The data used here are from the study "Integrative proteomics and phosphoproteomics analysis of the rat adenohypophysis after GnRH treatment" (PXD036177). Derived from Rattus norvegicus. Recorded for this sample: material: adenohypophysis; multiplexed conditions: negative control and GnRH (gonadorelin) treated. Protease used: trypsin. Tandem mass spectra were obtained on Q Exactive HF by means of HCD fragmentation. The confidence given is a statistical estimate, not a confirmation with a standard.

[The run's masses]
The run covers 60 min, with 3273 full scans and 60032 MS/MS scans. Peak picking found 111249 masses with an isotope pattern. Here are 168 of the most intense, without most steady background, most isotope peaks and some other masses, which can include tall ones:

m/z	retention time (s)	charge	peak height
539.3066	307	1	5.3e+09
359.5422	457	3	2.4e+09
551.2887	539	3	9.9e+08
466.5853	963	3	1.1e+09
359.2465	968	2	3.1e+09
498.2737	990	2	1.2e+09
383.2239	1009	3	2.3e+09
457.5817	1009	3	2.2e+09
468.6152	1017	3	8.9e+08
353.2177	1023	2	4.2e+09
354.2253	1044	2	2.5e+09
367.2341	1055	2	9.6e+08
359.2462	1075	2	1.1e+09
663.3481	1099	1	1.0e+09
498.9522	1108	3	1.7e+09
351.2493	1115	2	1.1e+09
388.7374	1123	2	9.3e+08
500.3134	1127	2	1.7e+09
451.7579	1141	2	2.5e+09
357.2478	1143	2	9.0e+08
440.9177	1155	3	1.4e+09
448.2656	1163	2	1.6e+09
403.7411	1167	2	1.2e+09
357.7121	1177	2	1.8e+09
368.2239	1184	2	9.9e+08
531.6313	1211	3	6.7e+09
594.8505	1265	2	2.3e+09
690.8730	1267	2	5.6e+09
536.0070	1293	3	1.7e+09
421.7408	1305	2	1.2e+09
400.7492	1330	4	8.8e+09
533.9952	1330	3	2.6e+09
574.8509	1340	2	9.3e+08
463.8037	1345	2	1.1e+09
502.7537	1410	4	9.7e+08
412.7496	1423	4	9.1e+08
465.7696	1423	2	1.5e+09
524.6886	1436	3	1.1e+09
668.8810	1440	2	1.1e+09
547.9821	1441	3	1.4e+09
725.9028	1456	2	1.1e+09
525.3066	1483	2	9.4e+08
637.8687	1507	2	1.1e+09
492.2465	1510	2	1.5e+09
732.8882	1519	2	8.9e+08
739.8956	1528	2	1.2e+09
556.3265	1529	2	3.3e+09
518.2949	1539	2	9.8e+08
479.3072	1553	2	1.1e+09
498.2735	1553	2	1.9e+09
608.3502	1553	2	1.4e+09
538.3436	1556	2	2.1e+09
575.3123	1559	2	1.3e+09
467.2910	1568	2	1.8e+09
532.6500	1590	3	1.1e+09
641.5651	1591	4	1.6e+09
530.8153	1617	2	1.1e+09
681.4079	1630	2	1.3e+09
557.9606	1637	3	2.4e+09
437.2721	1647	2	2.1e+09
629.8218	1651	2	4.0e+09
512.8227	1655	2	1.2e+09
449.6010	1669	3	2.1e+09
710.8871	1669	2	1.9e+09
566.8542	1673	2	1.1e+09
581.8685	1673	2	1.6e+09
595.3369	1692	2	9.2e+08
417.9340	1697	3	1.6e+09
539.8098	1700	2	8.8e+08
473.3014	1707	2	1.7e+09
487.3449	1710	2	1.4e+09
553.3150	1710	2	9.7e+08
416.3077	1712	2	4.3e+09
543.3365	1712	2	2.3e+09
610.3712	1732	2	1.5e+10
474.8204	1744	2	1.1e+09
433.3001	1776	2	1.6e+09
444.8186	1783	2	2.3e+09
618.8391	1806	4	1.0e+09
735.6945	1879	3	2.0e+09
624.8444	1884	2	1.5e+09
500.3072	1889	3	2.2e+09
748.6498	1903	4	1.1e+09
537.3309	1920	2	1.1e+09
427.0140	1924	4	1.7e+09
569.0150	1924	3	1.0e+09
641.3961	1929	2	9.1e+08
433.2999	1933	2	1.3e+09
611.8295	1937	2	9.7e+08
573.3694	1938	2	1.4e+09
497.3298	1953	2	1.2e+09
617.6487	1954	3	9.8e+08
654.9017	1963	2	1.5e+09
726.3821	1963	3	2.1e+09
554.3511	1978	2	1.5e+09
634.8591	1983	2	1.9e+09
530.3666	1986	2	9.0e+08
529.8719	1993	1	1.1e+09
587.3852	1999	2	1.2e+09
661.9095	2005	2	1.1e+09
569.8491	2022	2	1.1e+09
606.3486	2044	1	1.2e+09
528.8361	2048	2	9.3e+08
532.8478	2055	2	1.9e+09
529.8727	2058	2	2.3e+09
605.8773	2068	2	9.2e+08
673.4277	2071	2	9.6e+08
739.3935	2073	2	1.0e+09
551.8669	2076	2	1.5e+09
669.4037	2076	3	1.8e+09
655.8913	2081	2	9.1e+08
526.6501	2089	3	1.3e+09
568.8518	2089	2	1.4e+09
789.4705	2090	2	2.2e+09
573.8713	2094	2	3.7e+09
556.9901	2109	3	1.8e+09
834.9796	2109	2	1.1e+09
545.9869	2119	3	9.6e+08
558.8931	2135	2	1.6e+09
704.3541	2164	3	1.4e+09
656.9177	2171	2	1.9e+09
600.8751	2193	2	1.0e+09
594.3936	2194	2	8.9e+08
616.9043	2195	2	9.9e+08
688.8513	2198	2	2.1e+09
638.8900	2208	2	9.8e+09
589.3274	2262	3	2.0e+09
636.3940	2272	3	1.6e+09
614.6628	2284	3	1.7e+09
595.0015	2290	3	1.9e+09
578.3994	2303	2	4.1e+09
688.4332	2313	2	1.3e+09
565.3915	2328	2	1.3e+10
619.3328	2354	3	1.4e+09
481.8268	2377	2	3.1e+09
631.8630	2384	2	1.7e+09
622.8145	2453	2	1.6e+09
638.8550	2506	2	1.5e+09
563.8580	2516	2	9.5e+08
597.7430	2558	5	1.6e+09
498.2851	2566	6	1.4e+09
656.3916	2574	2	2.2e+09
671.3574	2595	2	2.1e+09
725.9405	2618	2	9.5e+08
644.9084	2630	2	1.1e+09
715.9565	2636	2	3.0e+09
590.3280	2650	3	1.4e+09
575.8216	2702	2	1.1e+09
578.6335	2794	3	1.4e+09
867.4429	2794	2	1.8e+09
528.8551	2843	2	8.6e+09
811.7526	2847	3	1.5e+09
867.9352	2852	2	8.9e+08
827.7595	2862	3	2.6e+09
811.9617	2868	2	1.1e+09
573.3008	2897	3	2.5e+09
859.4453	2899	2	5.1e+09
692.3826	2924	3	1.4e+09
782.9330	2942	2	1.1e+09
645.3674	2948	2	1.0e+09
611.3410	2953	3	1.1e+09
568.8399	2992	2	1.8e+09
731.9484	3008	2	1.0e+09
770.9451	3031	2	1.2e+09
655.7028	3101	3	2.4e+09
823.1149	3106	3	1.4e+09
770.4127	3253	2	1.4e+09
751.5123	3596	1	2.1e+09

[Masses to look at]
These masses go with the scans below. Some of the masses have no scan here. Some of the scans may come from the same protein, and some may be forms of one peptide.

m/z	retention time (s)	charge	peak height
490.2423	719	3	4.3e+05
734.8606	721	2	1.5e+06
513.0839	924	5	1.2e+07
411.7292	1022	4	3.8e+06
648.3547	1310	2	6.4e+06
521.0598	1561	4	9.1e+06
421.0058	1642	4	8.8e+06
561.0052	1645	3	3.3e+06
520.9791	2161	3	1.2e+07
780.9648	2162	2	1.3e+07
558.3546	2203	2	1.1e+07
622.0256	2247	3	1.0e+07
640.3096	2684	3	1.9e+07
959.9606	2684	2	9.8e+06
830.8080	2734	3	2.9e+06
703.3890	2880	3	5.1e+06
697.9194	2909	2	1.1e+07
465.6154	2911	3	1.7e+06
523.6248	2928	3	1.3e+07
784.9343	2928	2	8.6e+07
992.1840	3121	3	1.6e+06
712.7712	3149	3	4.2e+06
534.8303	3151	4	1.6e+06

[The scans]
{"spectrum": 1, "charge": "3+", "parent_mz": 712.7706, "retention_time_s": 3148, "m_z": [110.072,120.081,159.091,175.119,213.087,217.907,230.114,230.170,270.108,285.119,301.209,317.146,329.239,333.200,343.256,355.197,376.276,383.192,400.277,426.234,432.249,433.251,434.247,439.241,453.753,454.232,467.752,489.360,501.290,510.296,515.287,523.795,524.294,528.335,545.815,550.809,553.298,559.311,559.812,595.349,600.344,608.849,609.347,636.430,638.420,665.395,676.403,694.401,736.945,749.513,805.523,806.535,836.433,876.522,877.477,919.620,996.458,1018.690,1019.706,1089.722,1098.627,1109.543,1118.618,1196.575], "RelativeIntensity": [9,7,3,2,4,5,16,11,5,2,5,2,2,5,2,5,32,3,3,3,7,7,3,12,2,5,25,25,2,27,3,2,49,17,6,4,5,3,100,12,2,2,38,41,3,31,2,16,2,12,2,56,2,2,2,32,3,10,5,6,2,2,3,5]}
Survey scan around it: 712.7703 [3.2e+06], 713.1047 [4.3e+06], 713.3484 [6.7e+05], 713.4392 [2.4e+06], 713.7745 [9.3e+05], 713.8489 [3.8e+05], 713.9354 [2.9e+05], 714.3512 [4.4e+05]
Explained peaks: 559.81 = b9^2+, 806.54 = y5, 524.29 = b8^2+, 636.43 = y3, 609.35 = b10^2+, 919.62 = y6, 376.28 = y1, 665.40 = b4, 467.75 = b7^2+, 489.36 = y2, 528.34 = b3, 694.40 = b12^2+, 439.24 = b6^2+, 749.51 = y4, 230.17 = intact tag, 1018.69 = y7, 110.07 = Imm-H, 120.08 = Imm-F, 1089.72 = y8, 270.11 = int. PDG, 454.23 = int. PDGLA, 301.21 = b1, 333.20 = b4^2+, 553.30 = int. PDGLAV, 550.81 = b9-H2O^2+, 213.09 = int. PD, 1118.62 = b9, 515.29 = b8-H2O^2+, 383.19 = int. PDGL, 400.28 = b2, 600.34 = b10-H2O^2+, 877.48 = b6
Peptide: (tmt)-AVQHPDGLAVLGIFLK(tmt), confident, 99%
From: Carbonic anhydrase 2 (Ca2, P27139)

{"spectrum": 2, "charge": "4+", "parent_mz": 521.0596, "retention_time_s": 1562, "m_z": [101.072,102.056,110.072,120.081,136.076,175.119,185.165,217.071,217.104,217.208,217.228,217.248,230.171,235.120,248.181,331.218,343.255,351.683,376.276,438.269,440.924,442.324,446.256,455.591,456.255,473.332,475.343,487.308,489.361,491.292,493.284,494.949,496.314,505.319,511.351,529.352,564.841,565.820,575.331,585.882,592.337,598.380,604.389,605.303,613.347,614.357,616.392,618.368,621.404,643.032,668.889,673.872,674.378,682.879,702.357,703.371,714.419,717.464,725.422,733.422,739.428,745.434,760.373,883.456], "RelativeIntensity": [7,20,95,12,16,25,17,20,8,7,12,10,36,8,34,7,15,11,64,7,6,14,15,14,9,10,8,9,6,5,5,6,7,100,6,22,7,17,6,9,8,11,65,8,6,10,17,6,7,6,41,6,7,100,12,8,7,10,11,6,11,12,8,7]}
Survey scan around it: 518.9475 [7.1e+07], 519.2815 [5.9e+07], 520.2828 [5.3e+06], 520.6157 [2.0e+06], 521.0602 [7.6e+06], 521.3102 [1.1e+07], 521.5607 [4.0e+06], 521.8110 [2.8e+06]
Explained peaks: 682.88 = b10^2+, 505.32 = y2, 110.07 = Imm-H, 604.39 = y3, 376.28 = y1, 668.89 = y9^2+, 230.17 = intact tag, 529.35 = b3, 102.06 = Imm-E, 616.39 = b4, 565.82 = b8^2+, 343.26 = b1, 442.32 = b2, 455.59 = b10^3+, 745.43 = b5, 739.43 = b11^2+, 598.38 = b4-H2O, 717.46 = y4, 614.36 = b9^2+, 487.31 = y2-H2O, 235.12 = int. PH, 674.38 = b10-NH3^2+, 101.07 = Imm-Q, 673.87 = b10-H2O^2+, 618.37 = y8^2+, 733.42 = y10^2+, 511.35 = b3-H2O, 493.28 = b11^3+
Peptide: (tmt)-LVSSETQRPHLVEK(tmt), confident, 99%
From: Nondiscriminating glutamyl-tRNA synthetase EARS2, mitochondrial (Ears2, M0RAI4)

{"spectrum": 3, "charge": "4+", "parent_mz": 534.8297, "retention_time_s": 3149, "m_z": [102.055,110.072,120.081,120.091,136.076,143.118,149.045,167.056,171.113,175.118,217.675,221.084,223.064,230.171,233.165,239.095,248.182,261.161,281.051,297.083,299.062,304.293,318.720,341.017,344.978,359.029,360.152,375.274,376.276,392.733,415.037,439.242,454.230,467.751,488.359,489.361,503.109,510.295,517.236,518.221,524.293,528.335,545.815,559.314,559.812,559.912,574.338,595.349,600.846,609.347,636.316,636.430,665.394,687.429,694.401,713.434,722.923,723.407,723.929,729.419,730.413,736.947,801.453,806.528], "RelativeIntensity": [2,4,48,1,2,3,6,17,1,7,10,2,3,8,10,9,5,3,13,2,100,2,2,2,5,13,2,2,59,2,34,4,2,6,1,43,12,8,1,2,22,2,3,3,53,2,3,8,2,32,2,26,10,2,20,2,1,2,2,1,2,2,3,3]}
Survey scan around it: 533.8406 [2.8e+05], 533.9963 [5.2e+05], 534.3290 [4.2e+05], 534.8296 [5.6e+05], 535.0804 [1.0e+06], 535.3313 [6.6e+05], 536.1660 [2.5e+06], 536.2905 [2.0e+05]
The same neutral mass as scan 1, in a different charge state and at about the same time. Recurring here: that scan's b8^2+, b9^2+, b10^2+, b12^2+, y1, y2, y3 and y5.
Explained peaks: 376.28 = y1, 559.81 = b9^2+, 120.08 = Imm-F, 489.36 = y2, 609.35 = b10^2+, 636.43 = y3, 524.29 = b8^2+, 694.40 = b12^2+, 665.39 = b4, 233.17 = int. IF-CO, 230.17 = intact tag, 467.75 = b7^2+, 110.07 = Imm-H, 439.24 = b6^2+, 261.16 = int. IF, 143.12 = int. GL-CO, 806.53 = y5, 528.34 = b3, 318.72 = y3^2+, 454.23 = int. PDGLA, 171.11 = int. GL
Peptide: (tmt)-AVQHPDGLAVLGIFLK(tmt), confident, 99%
From: Carbonic anhydrase 2 (Ca2, P27139)

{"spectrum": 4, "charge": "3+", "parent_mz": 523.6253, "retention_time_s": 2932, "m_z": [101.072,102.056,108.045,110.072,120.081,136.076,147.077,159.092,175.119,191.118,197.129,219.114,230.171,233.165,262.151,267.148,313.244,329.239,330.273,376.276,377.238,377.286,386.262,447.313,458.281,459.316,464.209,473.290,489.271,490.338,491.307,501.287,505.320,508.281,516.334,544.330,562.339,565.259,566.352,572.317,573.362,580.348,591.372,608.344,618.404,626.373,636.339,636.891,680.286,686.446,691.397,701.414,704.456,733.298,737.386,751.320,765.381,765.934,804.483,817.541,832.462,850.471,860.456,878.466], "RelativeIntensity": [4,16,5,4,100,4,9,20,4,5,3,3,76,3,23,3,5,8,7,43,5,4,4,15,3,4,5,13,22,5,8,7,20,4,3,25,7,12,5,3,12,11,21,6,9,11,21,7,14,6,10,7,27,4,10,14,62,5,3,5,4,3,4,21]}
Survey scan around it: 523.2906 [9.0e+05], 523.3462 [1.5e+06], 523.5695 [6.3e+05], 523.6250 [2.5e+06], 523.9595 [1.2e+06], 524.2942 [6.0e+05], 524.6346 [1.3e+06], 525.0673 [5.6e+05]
Explained peaks: 120.08 = Imm-F, 230.17 = intact tag, 765.38 = b4, 376.28 = y1, 636.34 = b3, 505.32 = y2, 159.09 = Imm-W, 102.06 = Imm-E, 737.39 = a4, 618.40 = y3, 608.34 = a3, 377.24 = b1, 508.28 = b2, 101.07 = Imm-Q, 804.48 = y4
Peptide: (tmt)-FMQEWLEK(tmt), confident, 98%
From: acylphosphatase (Acyp1, A0A0G2K899)

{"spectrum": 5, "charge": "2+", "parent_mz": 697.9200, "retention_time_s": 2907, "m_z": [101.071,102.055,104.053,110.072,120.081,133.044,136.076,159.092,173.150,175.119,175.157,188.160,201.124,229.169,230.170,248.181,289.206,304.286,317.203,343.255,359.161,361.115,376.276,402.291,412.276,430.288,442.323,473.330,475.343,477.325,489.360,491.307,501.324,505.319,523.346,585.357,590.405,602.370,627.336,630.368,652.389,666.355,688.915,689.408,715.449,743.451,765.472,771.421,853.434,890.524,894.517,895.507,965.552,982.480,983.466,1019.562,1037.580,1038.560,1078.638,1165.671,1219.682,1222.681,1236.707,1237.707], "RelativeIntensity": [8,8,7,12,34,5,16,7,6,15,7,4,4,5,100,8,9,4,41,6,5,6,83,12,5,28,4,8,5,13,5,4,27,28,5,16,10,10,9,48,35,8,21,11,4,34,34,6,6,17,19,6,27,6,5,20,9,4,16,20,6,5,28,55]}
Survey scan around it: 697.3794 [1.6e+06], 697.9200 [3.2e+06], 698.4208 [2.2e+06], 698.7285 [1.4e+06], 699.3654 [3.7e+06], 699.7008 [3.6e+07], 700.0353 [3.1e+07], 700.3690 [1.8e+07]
Explained peaks: 230.17 = intact tag, 376.28 = y1, 630.37 = b4, 317.20 = b1, 652.39 = y3, 743.45 = b5, 765.47 = y4, 120.08 = Imm-F, 430.29 = b2, 505.32 = y2, 965.55 = y6, 501.32 = b3, 688.92 = precursor-H2O^2+, 1019.56 = b7, 894.52 = y5, 890.52 = b6, 1078.64 = y7, 402.29 = a2, 689.41 = precursor-NH3^2+, 602.37 = a4, 289.21 = a1, 473.33 = a3, 102.06 = Imm-E, 412.28 = b2-H2O
Peptide: (tmt)-SLAELFEK(tmt), confident, 99%
From: Acyl-CoA-binding domain-containing protein 6 (Acbd6, Q5RJK8)

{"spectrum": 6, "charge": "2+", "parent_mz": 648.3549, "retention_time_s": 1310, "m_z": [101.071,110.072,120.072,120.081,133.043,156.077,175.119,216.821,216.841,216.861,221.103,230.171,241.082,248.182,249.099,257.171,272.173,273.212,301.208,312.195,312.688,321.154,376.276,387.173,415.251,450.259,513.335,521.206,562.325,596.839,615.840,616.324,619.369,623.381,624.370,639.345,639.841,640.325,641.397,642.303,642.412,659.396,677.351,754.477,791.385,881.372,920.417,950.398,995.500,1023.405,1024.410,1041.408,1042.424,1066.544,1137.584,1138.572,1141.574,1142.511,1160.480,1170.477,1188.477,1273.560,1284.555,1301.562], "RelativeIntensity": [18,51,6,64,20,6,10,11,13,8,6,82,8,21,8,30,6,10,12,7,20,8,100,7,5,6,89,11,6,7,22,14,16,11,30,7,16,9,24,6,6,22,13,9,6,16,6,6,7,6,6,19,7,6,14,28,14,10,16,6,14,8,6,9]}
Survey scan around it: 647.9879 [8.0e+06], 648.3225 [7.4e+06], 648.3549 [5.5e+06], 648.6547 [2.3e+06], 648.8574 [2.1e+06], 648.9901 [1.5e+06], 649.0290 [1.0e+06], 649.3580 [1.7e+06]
Explained peaks: 376.28 = y1, 230.17 = intact tag, 120.08 = Imm-F, 619.37 = y3, 639.84 = precursor-NH3^2+, 677.35 = b4, 301.21 = b1, 273.21 = a1, 639.35 = precursor-H2O^2+, 995.50 = y6, 920.42 = b6, 562.33 = b3, 791.39 = b5, 415.25 = b2
Peptide: (tmt)-ANFN(deam)NEK(tmt), confident, 98%
From: acylphosphatase (Acyp1, A0A0G2K899)

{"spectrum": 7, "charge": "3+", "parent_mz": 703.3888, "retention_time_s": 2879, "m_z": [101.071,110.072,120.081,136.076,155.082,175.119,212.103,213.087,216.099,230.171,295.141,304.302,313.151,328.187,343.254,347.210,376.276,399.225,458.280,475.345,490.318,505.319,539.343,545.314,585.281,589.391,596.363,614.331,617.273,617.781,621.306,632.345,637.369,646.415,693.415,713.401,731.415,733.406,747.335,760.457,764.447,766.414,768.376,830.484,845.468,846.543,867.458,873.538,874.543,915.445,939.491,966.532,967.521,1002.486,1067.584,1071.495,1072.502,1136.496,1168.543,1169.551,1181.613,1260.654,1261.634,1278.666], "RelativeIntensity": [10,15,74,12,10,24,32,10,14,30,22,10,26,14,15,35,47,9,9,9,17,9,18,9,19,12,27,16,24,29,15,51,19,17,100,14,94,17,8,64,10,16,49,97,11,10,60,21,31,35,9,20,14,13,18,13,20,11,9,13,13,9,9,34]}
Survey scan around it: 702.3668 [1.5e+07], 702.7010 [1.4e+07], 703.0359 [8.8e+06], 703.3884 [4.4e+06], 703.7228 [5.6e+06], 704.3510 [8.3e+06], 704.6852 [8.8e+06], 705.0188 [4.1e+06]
Explained peaks: 830.48 = b6, 731.42 = b5, 120.08 = Imm-F, 867.46 = y7, 632.35 = b4, 1278.67 = y11, 230.17 = intact tag, 313.15 = int. PNT, 175.12 = y1, 295.14 = int. PNT-H2O, 966.53 = y8, 637.37 = y5, 1067.58 = y9, 614.33 = b4-H2O, 766.41 = y6, 343.25 = b1, 713.40 = b5-H2O, 1181.61 = y10, 545.31 = b3, 458.28 = b2, 1260.65 = y11-H2O, 1261.63 = y11-NH3
Peptide: (tmt)-LDSSVVPNTVTEFTITR, confident, 99%
From: Tenascin-R (Tnr, Q05546)
Another precursor seems to contribute: (tmt)-LFVGNLPPDITEEEM(ox)R/3 at m/z 702.36, with 589.39 = b3, 646.42 = b4, 760.46 = b5, 873.54 = b6

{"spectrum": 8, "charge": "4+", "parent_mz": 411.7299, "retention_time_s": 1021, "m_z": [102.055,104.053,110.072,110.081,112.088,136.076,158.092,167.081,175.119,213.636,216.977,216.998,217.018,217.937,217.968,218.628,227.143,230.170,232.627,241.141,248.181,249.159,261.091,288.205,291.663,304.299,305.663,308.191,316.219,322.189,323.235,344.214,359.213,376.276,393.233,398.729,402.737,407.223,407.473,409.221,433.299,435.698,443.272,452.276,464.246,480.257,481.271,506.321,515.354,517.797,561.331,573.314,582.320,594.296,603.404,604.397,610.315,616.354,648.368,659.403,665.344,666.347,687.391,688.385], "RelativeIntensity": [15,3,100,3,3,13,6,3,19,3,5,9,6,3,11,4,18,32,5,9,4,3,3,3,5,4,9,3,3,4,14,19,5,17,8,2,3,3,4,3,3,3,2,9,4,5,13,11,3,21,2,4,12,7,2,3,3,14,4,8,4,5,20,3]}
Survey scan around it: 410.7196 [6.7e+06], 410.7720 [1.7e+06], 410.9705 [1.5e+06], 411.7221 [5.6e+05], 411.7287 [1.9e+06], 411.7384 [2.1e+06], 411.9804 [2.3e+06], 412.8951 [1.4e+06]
Explained peaks: 110.07 = Imm-H, 230.17 = intact tag, 517.80 = y6^2+, 344.21 = b1, 376.28 = y1, 102.06 = Imm-E, 323.24 = y3^2+, 481.27 = b2, 582.32 = y7^2+, 241.14 = b2^2+, 305.66 = b3^2+, 452.28 = y5^2+, 232.63 = b2-NH3^2+, 291.66 = y7^4+, 407.47 = precursor-NH3^4+, 573.31 = y7-H2O^2+, 464.25 = b2-NH3, 435.70 = b5^2+, 610.32 = b3, 515.35 = y2-NH3, 407.22 = precursor-H2O^4+, 112.09 = Imm-R-NH3, 261.09 = int. EM, 104.05 = Imm-M, 316.22 = a1, 443.27 = y5-H2O^2+
Peptide: (tmt)-NHEMEEIRK(tmt), confident, 99%
From: Structural maintenance of chromosomes protein 1A (Smc1a, Q9Z1M9)

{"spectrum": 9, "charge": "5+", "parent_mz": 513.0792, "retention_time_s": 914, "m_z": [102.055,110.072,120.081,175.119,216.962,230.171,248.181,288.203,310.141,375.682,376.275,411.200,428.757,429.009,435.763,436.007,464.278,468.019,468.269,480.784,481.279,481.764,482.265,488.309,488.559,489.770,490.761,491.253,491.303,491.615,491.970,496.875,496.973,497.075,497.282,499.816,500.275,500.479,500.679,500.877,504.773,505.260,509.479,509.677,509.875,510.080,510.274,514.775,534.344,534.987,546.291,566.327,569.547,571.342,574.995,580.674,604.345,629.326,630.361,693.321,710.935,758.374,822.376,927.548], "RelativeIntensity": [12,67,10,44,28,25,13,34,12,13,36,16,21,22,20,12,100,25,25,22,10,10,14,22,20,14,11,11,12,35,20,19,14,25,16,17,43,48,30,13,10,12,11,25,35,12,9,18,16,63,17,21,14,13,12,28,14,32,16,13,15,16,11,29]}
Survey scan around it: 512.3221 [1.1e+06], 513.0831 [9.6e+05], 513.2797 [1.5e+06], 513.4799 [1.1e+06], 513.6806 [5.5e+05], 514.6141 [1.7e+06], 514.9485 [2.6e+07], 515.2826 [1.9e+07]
Explained peaks: 110.07 = Imm-H, 534.99 = b8^3+, 175.12 = y1, 509.88 = precursor-NH3^5+ isotope, 288.20 = y2, 629.33 = y5-CH4SO, 580.67 = b9^3+, 230.17 = intact tag, 509.68 = precursor-NH3^5+, 566.33 = b6^2+, 546.29 = y4, 758.37 = y6-CH4SO, 496.97 = b7^3+, 693.32 = y5, 510.08 = precursor-NH3^5+ 2nd isotope, 102.06 = Imm-E, 822.38 = y6, 509.48 = precursor-H2O^5+
Peptide: (tmt)-K(tmt)SEVNDK(tmt)NHEM(ox)EEIR, confident, 99%
From: Structural maintenance of chromosomes protein 1A (Smc1a, Q9Z1M9)

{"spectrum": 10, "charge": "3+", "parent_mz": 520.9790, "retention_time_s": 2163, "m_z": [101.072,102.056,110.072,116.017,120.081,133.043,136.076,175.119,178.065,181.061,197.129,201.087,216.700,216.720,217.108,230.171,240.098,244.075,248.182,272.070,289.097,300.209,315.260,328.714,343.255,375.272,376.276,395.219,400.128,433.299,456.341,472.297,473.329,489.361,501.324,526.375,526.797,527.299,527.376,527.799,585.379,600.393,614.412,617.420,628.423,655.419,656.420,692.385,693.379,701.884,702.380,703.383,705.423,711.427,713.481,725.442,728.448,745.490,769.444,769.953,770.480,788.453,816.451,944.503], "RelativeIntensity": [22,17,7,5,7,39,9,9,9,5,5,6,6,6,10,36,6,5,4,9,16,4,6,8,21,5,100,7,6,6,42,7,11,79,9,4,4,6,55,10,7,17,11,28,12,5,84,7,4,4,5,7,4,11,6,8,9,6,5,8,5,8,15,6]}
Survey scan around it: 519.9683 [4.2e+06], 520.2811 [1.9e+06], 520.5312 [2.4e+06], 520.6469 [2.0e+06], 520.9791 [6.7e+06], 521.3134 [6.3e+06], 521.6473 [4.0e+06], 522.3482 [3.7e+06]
Explained peaks: 376.28 = y1, 656.42 = b4, 489.36 = y2, 527.38 = b3, 456.34 = b2, 133.04 = Imm-C(cam), 230.17 = intact tag, 617.42 = y3, 101.07 = Imm-Q, 343.26 = b1, 102.06 = Imm-E, 600.39 = y3-NH3, 289.10 = int. C(cam)Q, 816.45 = b5, 628.42 = a4, 728.45 = y4-NH3, 788.45 = a5, 944.50 = b6, 201.09 = int. AE, 315.26 = a1
Peptide: (tmt)-LIAEC(cam)QQLK(tmt), confident, 99%
From: Serine/threonine-protein kinase SIK3 (Sik3, M0RD40)

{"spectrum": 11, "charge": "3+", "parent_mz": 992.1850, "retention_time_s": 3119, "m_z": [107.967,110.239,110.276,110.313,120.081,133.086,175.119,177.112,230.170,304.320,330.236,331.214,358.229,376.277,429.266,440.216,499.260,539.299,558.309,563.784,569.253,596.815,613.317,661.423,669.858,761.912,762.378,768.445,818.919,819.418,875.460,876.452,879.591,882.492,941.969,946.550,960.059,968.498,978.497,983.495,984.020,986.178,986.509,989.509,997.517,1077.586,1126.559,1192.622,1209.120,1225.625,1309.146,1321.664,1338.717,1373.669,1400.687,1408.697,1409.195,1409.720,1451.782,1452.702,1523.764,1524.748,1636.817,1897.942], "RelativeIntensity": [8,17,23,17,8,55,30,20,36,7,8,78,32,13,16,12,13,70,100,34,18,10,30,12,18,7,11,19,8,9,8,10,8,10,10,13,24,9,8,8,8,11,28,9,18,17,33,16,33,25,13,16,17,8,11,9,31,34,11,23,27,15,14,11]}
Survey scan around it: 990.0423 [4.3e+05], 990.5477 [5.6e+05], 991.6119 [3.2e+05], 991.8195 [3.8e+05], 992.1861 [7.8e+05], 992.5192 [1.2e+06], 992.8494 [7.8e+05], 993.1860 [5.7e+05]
Explained peaks: 558.31 = b3, 331.21 = y3^2+, 539.30 = y7^2+, 230.17 = intact tag, 1209.12 = y19^2+, 1126.56 = b8, 358.23 = b1, 175.12 = y1, 986.51 = precursor-NH3^3+, 1225.63 = b9, 1452.70 = y10, 768.45 = b5, 569.25 = int. PLNDE, 997.52 = b7, 1338.72 = b10, 1077.59 = y7, 429.27 = b2, 1192.62 = y8, 1321.66 = y9, 1636.82 = y12, 1309.15 = y21^2+, 946.55 = y6, 661.42 = y3, 440.22 = int. PLND, 1897.94 = b15, 1451.78 = b11, 986.18 = precursor-H2O^3+, 762.38 = y11^2+, 882.49 = b6, 596.82 = y8^2+, 819.42 = y12^2+ isotope, 989.51 = y15^2+, 330.24 = a1, 875.46 = y13^2+, 818.92 = y12^2+
Peptide: (tmt)-QAEPLNDEVLLAMEDMGLDK(tmt)ER, confident, 99%
From: Serine/threonine-protein kinase SIK3 (Sik3, M0RD40)

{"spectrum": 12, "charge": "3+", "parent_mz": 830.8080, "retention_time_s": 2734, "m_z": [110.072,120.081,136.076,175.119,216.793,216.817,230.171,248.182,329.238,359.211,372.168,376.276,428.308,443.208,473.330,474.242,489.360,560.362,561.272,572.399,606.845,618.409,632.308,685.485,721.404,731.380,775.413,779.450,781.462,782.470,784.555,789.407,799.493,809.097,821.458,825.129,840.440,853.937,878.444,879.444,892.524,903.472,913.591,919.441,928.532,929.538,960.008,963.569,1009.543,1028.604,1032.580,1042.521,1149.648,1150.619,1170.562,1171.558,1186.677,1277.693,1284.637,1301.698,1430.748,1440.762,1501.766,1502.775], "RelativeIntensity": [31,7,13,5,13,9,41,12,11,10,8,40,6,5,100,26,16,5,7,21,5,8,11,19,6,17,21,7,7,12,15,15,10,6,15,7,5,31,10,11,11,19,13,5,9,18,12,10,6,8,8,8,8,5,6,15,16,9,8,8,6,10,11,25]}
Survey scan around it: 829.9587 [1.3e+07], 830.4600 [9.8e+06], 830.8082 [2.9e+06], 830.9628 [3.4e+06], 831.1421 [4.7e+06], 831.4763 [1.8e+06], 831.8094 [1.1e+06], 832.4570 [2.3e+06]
Explained peaks: 473.33 = y2, 230.17 = intact tag, 376.28 = y1, 853.94 = b13^2+, 110.07 = Imm-H, 572.40 = y3, 685.49 = y4, 903.47 = b14^2+, 784.56 = y5, 789.41 = b12^2+, 136.08 = Imm-Y, 913.59 = y6, 960.01 = b15^2+, 329.24 = b1, 892.52 = b6, 963.57 = b7, 1440.76 = b11, 1277.69 = b10, 1149.65 = b9, 779.45 = b5, 825.13 = precursor-NH3^3+, 1009.54 = b16^2+, 428.31 = b2
Peptide: (tmt)-VVYSTLAGEQYHEVLVPK(tmt), confident, 99%
From: Tenascin-R (Tnr, Q05546)
Another precursor seems to contribute: (tmt)-EDSAVFYELK(tmt)/2 at m/z 829.96, with 474.24 = b2, 489.36 = y2, 561.27 = b3, 632.31 = b4, 731.38 = b5, 781.46 = y4, 878.44 = b6, 928.53 = y5

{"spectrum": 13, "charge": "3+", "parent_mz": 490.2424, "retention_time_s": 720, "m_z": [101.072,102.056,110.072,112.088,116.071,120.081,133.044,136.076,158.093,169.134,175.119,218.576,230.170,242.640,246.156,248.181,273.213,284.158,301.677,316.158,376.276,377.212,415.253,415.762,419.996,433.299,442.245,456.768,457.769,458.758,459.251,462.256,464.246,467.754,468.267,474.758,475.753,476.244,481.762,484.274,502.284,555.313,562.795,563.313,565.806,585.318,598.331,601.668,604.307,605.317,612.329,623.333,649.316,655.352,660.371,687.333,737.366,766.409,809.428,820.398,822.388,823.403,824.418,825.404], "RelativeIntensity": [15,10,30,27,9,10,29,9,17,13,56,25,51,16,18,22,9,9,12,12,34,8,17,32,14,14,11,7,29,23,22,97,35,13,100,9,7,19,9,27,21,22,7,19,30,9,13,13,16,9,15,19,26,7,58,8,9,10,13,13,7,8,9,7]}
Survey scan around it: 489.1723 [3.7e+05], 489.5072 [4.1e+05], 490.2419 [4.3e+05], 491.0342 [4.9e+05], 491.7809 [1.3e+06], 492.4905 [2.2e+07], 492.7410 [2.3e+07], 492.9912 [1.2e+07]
Explained peaks: 660.37 = y6, 175.12 = y1, 230.17 = intact tag, 464.25 = y4, 133.04 = Imm-C(cam), 484.27 = b3-H2O, 112.09 = Imm-R-NH3, 649.32 = b4, 502.28 = b3, 563.31 = y5, 415.25 = b2, 158.09 = y1-NH3, 820.40 = y7, 284.16 = int. PVS, 585.32 = b4-CH4SO, 377.21 = y3
Peptide: (tmt)-NASM(ox)C(cam)PVSTTR, confident, 99%
From: Caspase-7 (Casp7, A6JI19)

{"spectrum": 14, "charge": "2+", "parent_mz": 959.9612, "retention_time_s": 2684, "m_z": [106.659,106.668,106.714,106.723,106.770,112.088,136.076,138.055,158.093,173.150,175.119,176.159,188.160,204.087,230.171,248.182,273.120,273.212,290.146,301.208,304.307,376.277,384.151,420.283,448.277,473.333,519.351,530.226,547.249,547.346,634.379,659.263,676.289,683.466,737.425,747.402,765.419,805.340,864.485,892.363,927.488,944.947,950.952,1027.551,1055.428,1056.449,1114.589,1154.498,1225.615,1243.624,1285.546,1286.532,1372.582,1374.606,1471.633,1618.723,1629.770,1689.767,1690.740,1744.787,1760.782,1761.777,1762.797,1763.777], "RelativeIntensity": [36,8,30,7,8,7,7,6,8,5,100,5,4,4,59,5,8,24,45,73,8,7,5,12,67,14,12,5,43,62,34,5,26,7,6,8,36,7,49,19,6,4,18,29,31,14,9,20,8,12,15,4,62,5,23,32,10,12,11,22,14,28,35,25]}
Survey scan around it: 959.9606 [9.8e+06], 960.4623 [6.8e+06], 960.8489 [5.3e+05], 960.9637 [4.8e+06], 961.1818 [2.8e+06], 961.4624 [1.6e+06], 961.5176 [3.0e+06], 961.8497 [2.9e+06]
Explained peaks: 175.12 = y1, 301.21 = b1, 448.28 = b2, 547.35 = b3, 1372.58 = y12, 230.17 = intact tag, 864.49 = b6, 290.15 = y2, 547.25 = y5, 765.42 = b5, 634.38 = b4, 1618.72 = y14, 1055.43 = y9, 1027.55 = b7, 676.29 = y6, 273.21 = a1, 1471.63 = y13, 1744.79 = b14, 1154.50 = y10, 892.36 = y8, 950.95 = precursor-H2O^2+, 1285.55 = y11, 519.35 = a3, 420.28 = a2, 1243.62 = b9, 1629.77 = b13, 1114.59 = b8, 273.12 = y2-NH3, 747.40 = b5-H2O, 158.09 = y1-NH3, 1225.62 = b9-H2O, 136.08 = Imm-Y, 805.34 = y7, 112.09 = Imm-R-NH3, 737.43 = a5, 659.26 = y6-NH3, 530.23 = y5-NH3
Peptide: (tmt)-AFVSMVYSEEGAEDR, confident, 99%
From: Structural maintenance of chromosomes protein 1A (Smc1a, Q9Z1M9)

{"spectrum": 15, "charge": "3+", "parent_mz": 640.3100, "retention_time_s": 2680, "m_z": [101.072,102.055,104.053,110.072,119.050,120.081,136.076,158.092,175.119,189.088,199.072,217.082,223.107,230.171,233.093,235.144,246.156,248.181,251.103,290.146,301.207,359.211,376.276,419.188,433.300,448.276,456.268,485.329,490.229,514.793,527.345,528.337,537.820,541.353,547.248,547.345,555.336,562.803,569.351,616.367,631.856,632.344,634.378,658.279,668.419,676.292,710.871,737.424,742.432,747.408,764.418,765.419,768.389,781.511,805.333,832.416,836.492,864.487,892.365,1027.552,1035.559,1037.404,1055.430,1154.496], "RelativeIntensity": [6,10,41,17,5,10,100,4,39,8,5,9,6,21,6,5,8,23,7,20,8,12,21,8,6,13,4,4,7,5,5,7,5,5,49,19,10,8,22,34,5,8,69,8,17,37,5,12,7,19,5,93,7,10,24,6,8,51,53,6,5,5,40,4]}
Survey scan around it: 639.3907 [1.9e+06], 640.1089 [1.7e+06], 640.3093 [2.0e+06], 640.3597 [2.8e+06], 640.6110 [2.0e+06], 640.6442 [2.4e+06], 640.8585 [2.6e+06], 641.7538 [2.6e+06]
Same neutral mass as scan 14, at another charge and at about the same time. The peaks in common include scan 14's y1, y2, y5, y6, y7, y8, y9 and y10.
Explained peaks: 136.08 = Imm-Y, 765.42 = b5, 634.38 = b4, 892.37 = y8, 864.49 = b6, 547.25 = y5, 104.05 = Imm-M, 1055.43 = y9, 175.12 = y1, 676.29 = y6, 616.37 = b4-H2O, 805.33 = y7, 230.17 = intact tag, 290.15 = y2, 747.41 = b5-H2O, 547.35 = b3, 448.28 = b2, 737.42 = a5, 102.06 = Imm-E, 120.08 = Imm-F, 217.08 = int. SE, 301.21 = b1, 189.09 = int. SE-CO, 658.28 = y6-H2O, 836.49 = a6, 419.19 = y3, 251.10 = int. YS, 490.23 = y4, 1027.55 = b7, 223.11 = int. YS-CO, 233.09 = int. YS-H2O, 199.07 = int. SE-H2O, 158.09 = y1-NH3, 1154.50 = y10
Peptide: (tmt)-AFVSMVYSEEGAEDR, confident, 99%
From: Structural maintenance of chromosomes protein 1A (Smc1a, Q9Z1M9)

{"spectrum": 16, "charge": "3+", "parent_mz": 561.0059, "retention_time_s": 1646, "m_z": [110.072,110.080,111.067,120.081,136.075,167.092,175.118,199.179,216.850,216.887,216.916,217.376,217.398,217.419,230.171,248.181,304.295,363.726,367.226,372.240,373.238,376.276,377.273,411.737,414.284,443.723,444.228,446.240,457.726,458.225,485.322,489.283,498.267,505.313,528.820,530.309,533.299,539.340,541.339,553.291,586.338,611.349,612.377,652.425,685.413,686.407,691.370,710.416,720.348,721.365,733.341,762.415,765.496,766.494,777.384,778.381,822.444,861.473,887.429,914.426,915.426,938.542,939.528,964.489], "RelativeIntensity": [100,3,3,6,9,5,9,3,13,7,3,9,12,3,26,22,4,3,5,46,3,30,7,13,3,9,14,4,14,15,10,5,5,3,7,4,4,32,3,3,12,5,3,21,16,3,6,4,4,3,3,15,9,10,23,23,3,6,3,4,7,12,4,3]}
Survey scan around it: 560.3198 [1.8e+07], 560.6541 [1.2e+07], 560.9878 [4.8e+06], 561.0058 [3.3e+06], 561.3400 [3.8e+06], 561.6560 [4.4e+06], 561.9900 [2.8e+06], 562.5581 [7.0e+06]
Explained peaks: 110.07 = Imm-H, 372.24 = y4^2+, 230.17 = intact tag, 175.12 = y1, 367.23 = b1, 611.35 = b3, 498.27 = b2, 710.42 = b4, 363.73 = y4-NH3^2+
Peptide: (tmt)-HMLVLDPNK(tmt)R, probable, 95%
From: Serine/threonine-protein kinase SIK3 (Sik3, M0RD40)

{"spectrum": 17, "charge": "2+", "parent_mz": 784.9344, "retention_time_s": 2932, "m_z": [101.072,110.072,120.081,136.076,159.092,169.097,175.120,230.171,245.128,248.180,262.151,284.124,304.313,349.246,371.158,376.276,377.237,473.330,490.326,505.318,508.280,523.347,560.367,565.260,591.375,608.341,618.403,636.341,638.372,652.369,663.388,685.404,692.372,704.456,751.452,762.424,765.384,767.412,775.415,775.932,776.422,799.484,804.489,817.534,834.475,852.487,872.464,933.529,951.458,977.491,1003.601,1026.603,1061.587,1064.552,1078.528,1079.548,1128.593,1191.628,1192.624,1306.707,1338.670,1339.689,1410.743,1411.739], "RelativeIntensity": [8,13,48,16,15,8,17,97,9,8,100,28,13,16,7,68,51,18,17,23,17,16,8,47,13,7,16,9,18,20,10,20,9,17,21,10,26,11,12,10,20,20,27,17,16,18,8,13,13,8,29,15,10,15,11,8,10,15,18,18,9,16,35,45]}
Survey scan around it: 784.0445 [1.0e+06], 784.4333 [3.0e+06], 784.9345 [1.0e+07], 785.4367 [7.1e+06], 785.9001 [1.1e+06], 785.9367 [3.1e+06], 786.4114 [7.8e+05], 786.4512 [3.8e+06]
Same neutral mass as scan 4, in a different charge state and at about the same time. Recurring here: that scan's b1, b2, b3, b4, y1, y2, y3 and y4.
Explained peaks: 230.17 = intact tag, 376.28 = y1, 377.24 = b1, 120.08 = Imm-F, 804.49 = y4, 765.38 = b4, 505.32 = y2, 776.42 = precursor-NH3^2+, 1192.62 = y7, 508.28 = b2, 618.40 = y3, 349.25 = a1, 159.09 = Imm-W, 1064.55 = b6, 933.53 = y5, 951.46 = b5, 775.93 = precursor-H2O^2+, 1061.59 = y6, 636.34 = b3, 101.07 = Imm-Q, 608.34 = a3
Peptide: (tmt)-FMQEWLEK(tmt), confident, 99%
From: acylphosphatase (Acyp1, A0A0G2K899)

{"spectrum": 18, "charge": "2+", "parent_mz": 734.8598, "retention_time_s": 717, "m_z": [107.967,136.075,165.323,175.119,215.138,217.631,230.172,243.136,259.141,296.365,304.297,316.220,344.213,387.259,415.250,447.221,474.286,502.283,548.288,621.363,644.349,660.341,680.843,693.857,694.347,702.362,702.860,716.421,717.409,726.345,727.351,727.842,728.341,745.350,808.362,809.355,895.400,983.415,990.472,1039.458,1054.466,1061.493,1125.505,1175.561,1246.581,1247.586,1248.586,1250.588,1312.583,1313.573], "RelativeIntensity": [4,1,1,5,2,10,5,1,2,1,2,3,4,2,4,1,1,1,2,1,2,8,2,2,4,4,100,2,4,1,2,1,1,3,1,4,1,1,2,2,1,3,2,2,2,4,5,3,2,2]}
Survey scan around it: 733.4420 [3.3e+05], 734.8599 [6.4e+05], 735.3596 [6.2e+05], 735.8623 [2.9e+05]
The same neutral mass as scan 13, at another charge and at about the same time. Recurring here: scan 13's b2, b3 and y1.
Explained peaks: 702.86 = precursor-CH4SO^2+, 230.17 = intact tag, 175.12 = y1, 344.21 = b1, 415.25 = b2, 809.36 = b5, 745.35 = b5-CH4SO, 316.22 = a1, 259.14 = y2-NH3, 387.26 = a2, 990.47 = y9-CH4SO, 1125.51 = y10, 474.29 = a3, 447.22 = y4-NH3, 726.35 = precursor-NH3^2+, 1054.47 = y9, 502.28 = b3
Peptide: (tmt)-NASM(ox)C(cam)PVSTTR, probable, 90%
From: Caspase-7 (Casp7, A6JI19)

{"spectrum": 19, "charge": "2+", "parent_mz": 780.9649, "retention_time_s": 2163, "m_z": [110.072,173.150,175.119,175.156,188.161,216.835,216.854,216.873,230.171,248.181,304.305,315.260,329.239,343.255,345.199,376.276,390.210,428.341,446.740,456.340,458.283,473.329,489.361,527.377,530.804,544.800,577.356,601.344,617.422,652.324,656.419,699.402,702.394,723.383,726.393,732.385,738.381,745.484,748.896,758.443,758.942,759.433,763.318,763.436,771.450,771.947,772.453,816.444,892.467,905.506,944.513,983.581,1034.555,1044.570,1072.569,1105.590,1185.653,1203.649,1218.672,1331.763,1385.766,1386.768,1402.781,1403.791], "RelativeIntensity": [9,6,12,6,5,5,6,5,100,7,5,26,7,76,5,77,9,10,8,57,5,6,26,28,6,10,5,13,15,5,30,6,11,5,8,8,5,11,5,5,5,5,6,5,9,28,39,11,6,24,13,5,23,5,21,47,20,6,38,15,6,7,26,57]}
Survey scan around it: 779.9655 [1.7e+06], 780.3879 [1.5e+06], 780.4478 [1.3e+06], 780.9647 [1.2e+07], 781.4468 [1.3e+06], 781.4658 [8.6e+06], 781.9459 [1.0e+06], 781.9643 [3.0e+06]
Same neutral mass as scan 10, in a different charge state and at about the same time. Recurring here: that scan's b2, b3, b4, b5, b6, y1, y2 and y3.
Explained peaks: 230.17 = intact tag, 376.28 = y1, 343.26 = b1, 456.34 = b2, 1105.59 = y7, 772.45 = precursor-NH3^2+, 1218.67 = y8, 656.42 = b4, 527.38 = b3, 489.36 = y2, 315.26 = a1, 905.51 = y5, 1034.56 = y6, 1072.57 = b7, 1185.65 = b8, 617.42 = y3, 944.51 = b6, 816.44 = b5, 745.48 = y4, 428.34 = a2, 1044.57 = a7
Peptide: (tmt)-LIAEC(cam)QQLK(tmt), confident, 99%
From: Serine/threonine-protein kinase SIK3 (Sik3, M0RD40)

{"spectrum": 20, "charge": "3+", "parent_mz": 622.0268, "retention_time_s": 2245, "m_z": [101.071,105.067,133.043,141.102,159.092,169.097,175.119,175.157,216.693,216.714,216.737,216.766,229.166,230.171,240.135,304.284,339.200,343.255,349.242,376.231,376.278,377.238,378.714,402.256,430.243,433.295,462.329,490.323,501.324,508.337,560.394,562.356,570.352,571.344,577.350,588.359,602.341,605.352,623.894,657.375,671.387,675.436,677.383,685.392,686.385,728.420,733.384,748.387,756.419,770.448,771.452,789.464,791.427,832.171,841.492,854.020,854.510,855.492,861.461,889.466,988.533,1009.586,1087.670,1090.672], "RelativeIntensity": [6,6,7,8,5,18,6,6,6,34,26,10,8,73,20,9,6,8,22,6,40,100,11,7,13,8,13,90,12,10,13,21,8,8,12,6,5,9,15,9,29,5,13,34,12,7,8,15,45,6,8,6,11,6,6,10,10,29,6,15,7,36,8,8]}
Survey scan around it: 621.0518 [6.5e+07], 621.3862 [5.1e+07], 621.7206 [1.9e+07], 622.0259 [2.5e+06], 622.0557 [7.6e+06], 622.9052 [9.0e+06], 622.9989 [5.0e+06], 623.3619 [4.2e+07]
Explained peaks: 230.17 = intact tag, 756.42 = b6, 1009.59 = y11, 685.39 = b5, 671.39 = y7, 855.49 = b7, 240.14 = int. PAA, 430.24 = y4, 571.34 = b4, 770.45 = y8, 841.49 = y9, 175.12 = y1
Peptide: (tmt)-VNAGNAVPAAVGAIPASR, confident, 99%
From: Nondiscriminating glutamyl-tRNA synthetase EARS2, mitochondrial (Ears2, M0RAI4)
Another precursor seems to contribute: (tmt)-TAVSC(cam)LSQNDWK(tmt)/3 at m/z 623.00, with 376.28 = y1, 402.26 = b2, 501.32 = b3, 562.36 = y2, 588.36 = b4, 677.38 = y3, 748.39 = b5, 791.43 = y4

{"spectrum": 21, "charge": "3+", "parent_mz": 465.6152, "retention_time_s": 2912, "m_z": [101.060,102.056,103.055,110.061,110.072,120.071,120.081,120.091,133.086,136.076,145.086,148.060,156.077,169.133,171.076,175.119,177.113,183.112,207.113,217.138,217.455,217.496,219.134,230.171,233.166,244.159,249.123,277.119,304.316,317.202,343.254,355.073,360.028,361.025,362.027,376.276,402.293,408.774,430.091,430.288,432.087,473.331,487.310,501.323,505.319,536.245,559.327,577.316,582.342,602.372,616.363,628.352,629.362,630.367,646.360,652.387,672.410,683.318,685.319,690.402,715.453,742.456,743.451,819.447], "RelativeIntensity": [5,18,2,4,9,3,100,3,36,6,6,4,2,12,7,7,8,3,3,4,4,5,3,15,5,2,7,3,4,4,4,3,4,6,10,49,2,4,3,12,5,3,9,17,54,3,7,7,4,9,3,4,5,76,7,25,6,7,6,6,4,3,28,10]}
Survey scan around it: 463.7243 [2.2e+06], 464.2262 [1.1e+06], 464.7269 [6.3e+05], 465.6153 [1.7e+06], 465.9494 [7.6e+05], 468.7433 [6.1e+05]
The same neutral mass as scan 5, at another charge and at about the same time. The peaks in common include that scan's b1, b2, b3, b4, b5, y1, y2 and y3.
Explained peaks: 120.08 = Imm-F, 630.37 = b4, 505.32 = y2, 376.28 = y1, 743.45 = b5, 652.39 = y3, 102.06 = Imm-E, 501.32 = b3, 230.17 = intact tag, 430.29 = b2, 602.37 = a4, 487.31 = y2-H2O, 249.12 = int. FE-CO, 715.45 = a5, 317.20 = b1, 277.12 = int. FE, 473.33 = a3, 244.16 = y2-H2O^2+, 402.29 = a2
Peptide: (tmt)-SLAELFEK(tmt), confident, 99%
From: Acyl-CoA-binding domain-containing protein 6 (Acbd6, Q5RJK8)

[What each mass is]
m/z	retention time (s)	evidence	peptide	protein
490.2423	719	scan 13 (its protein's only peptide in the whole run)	(tmt)-NASM(ox)C(cam)PVSTTR	Casp7 (rests on one peptide)
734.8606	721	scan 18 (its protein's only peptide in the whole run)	(tmt)-NASM(ox)C(cam)PVSTTR	Casp7 (rests on one peptide)
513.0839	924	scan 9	(tmt)-K(tmt)SEVNDK(tmt)NHEM(ox)EEIR	Smc1a
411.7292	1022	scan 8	(tmt)-NHEMEEIRK(tmt)	Smc1a
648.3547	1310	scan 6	(tmt)-ANFN(deam)NEK(tmt)	Acyp1
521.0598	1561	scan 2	(tmt)-LVSSETQRPHLVEK(tmt)	Ears2
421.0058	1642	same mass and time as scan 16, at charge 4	(tmt)-HMLVLDPNK(tmt)R	Sik3
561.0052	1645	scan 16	(tmt)-HMLVLDPNK(tmt)R	Sik3
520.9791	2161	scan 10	(tmt)-LIAEC(cam)QQLK(tmt)	Sik3
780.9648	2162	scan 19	(tmt)-LIAEC(cam)QQLK(tmt)	Sik3
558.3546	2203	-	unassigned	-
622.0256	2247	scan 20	(tmt)-VNAGNAVPAAVGAIPASR	Ears2
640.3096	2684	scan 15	(tmt)-AFVSMVYSEEGAEDR	Smc1a
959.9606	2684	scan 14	(tmt)-AFVSMVYSEEGAEDR	Smc1a
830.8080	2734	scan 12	(tmt)-VVYSTLAGEQYHEVLVPK(tmt)	Tnr
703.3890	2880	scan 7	(tmt)-LDSSVVPNTVTEFTITR	Tnr
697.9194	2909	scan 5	(tmt)-SLAELFEK(tmt)	Acbd6
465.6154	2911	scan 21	(tmt)-SLAELFEK(tmt)	Acbd6
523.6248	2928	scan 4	(tmt)-FMQEWLEK(tmt)	Acyp1
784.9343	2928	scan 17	(tmt)-FMQEWLEK(tmt)	Acyp1
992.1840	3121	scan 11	(tmt)-QAEPLNDEVLLAMEDMGLDK(tmt)ER	Sik3
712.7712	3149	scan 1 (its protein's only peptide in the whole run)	(tmt)-AVQHPDGLAVLGIFLK(tmt)	Ca2 (rests on one peptide)
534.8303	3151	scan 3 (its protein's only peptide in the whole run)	(tmt)-AVQHPDGLAVLGIFLK(tmt)	Ca2 (rests on one peptide)

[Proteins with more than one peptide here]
- Scans 2 and 20: 2 peptides of Nondiscriminating glutamyl-tRNA synthetase EARS2, mitochondrial (Ears2, M0RAI4). These scans cover residues 362-375 and 831-848 of its 1115 residues.
- Scans 4, 6 and 17: 2 peptides of acylphosphatase (Acyp1, A0A0G2K899). These scans cover residues 176-183 and 194-200 of its 214 residues.
- Scans 7 and 12: 2 peptides of Tenascin-R (Tnr, Q05546). These scans cover residues 625-642 and 904-920 of its 1356 residues.
- Scans 8, 9, 14 and 15: 3 peptides of Structural maintenance of chromosomes protein 1A (Smc1a, Q9Z1M9). These scans cover residues 78-92 and 881-896 of its 1233 residues.
- Scans 10, 11, 16 and 19: 3 peptides of Serine/threonine-protein kinase SIK3 (Sik3, M0RD40). These scans cover residues 296-305, 329-337 and 341-362 of its 1369 residues.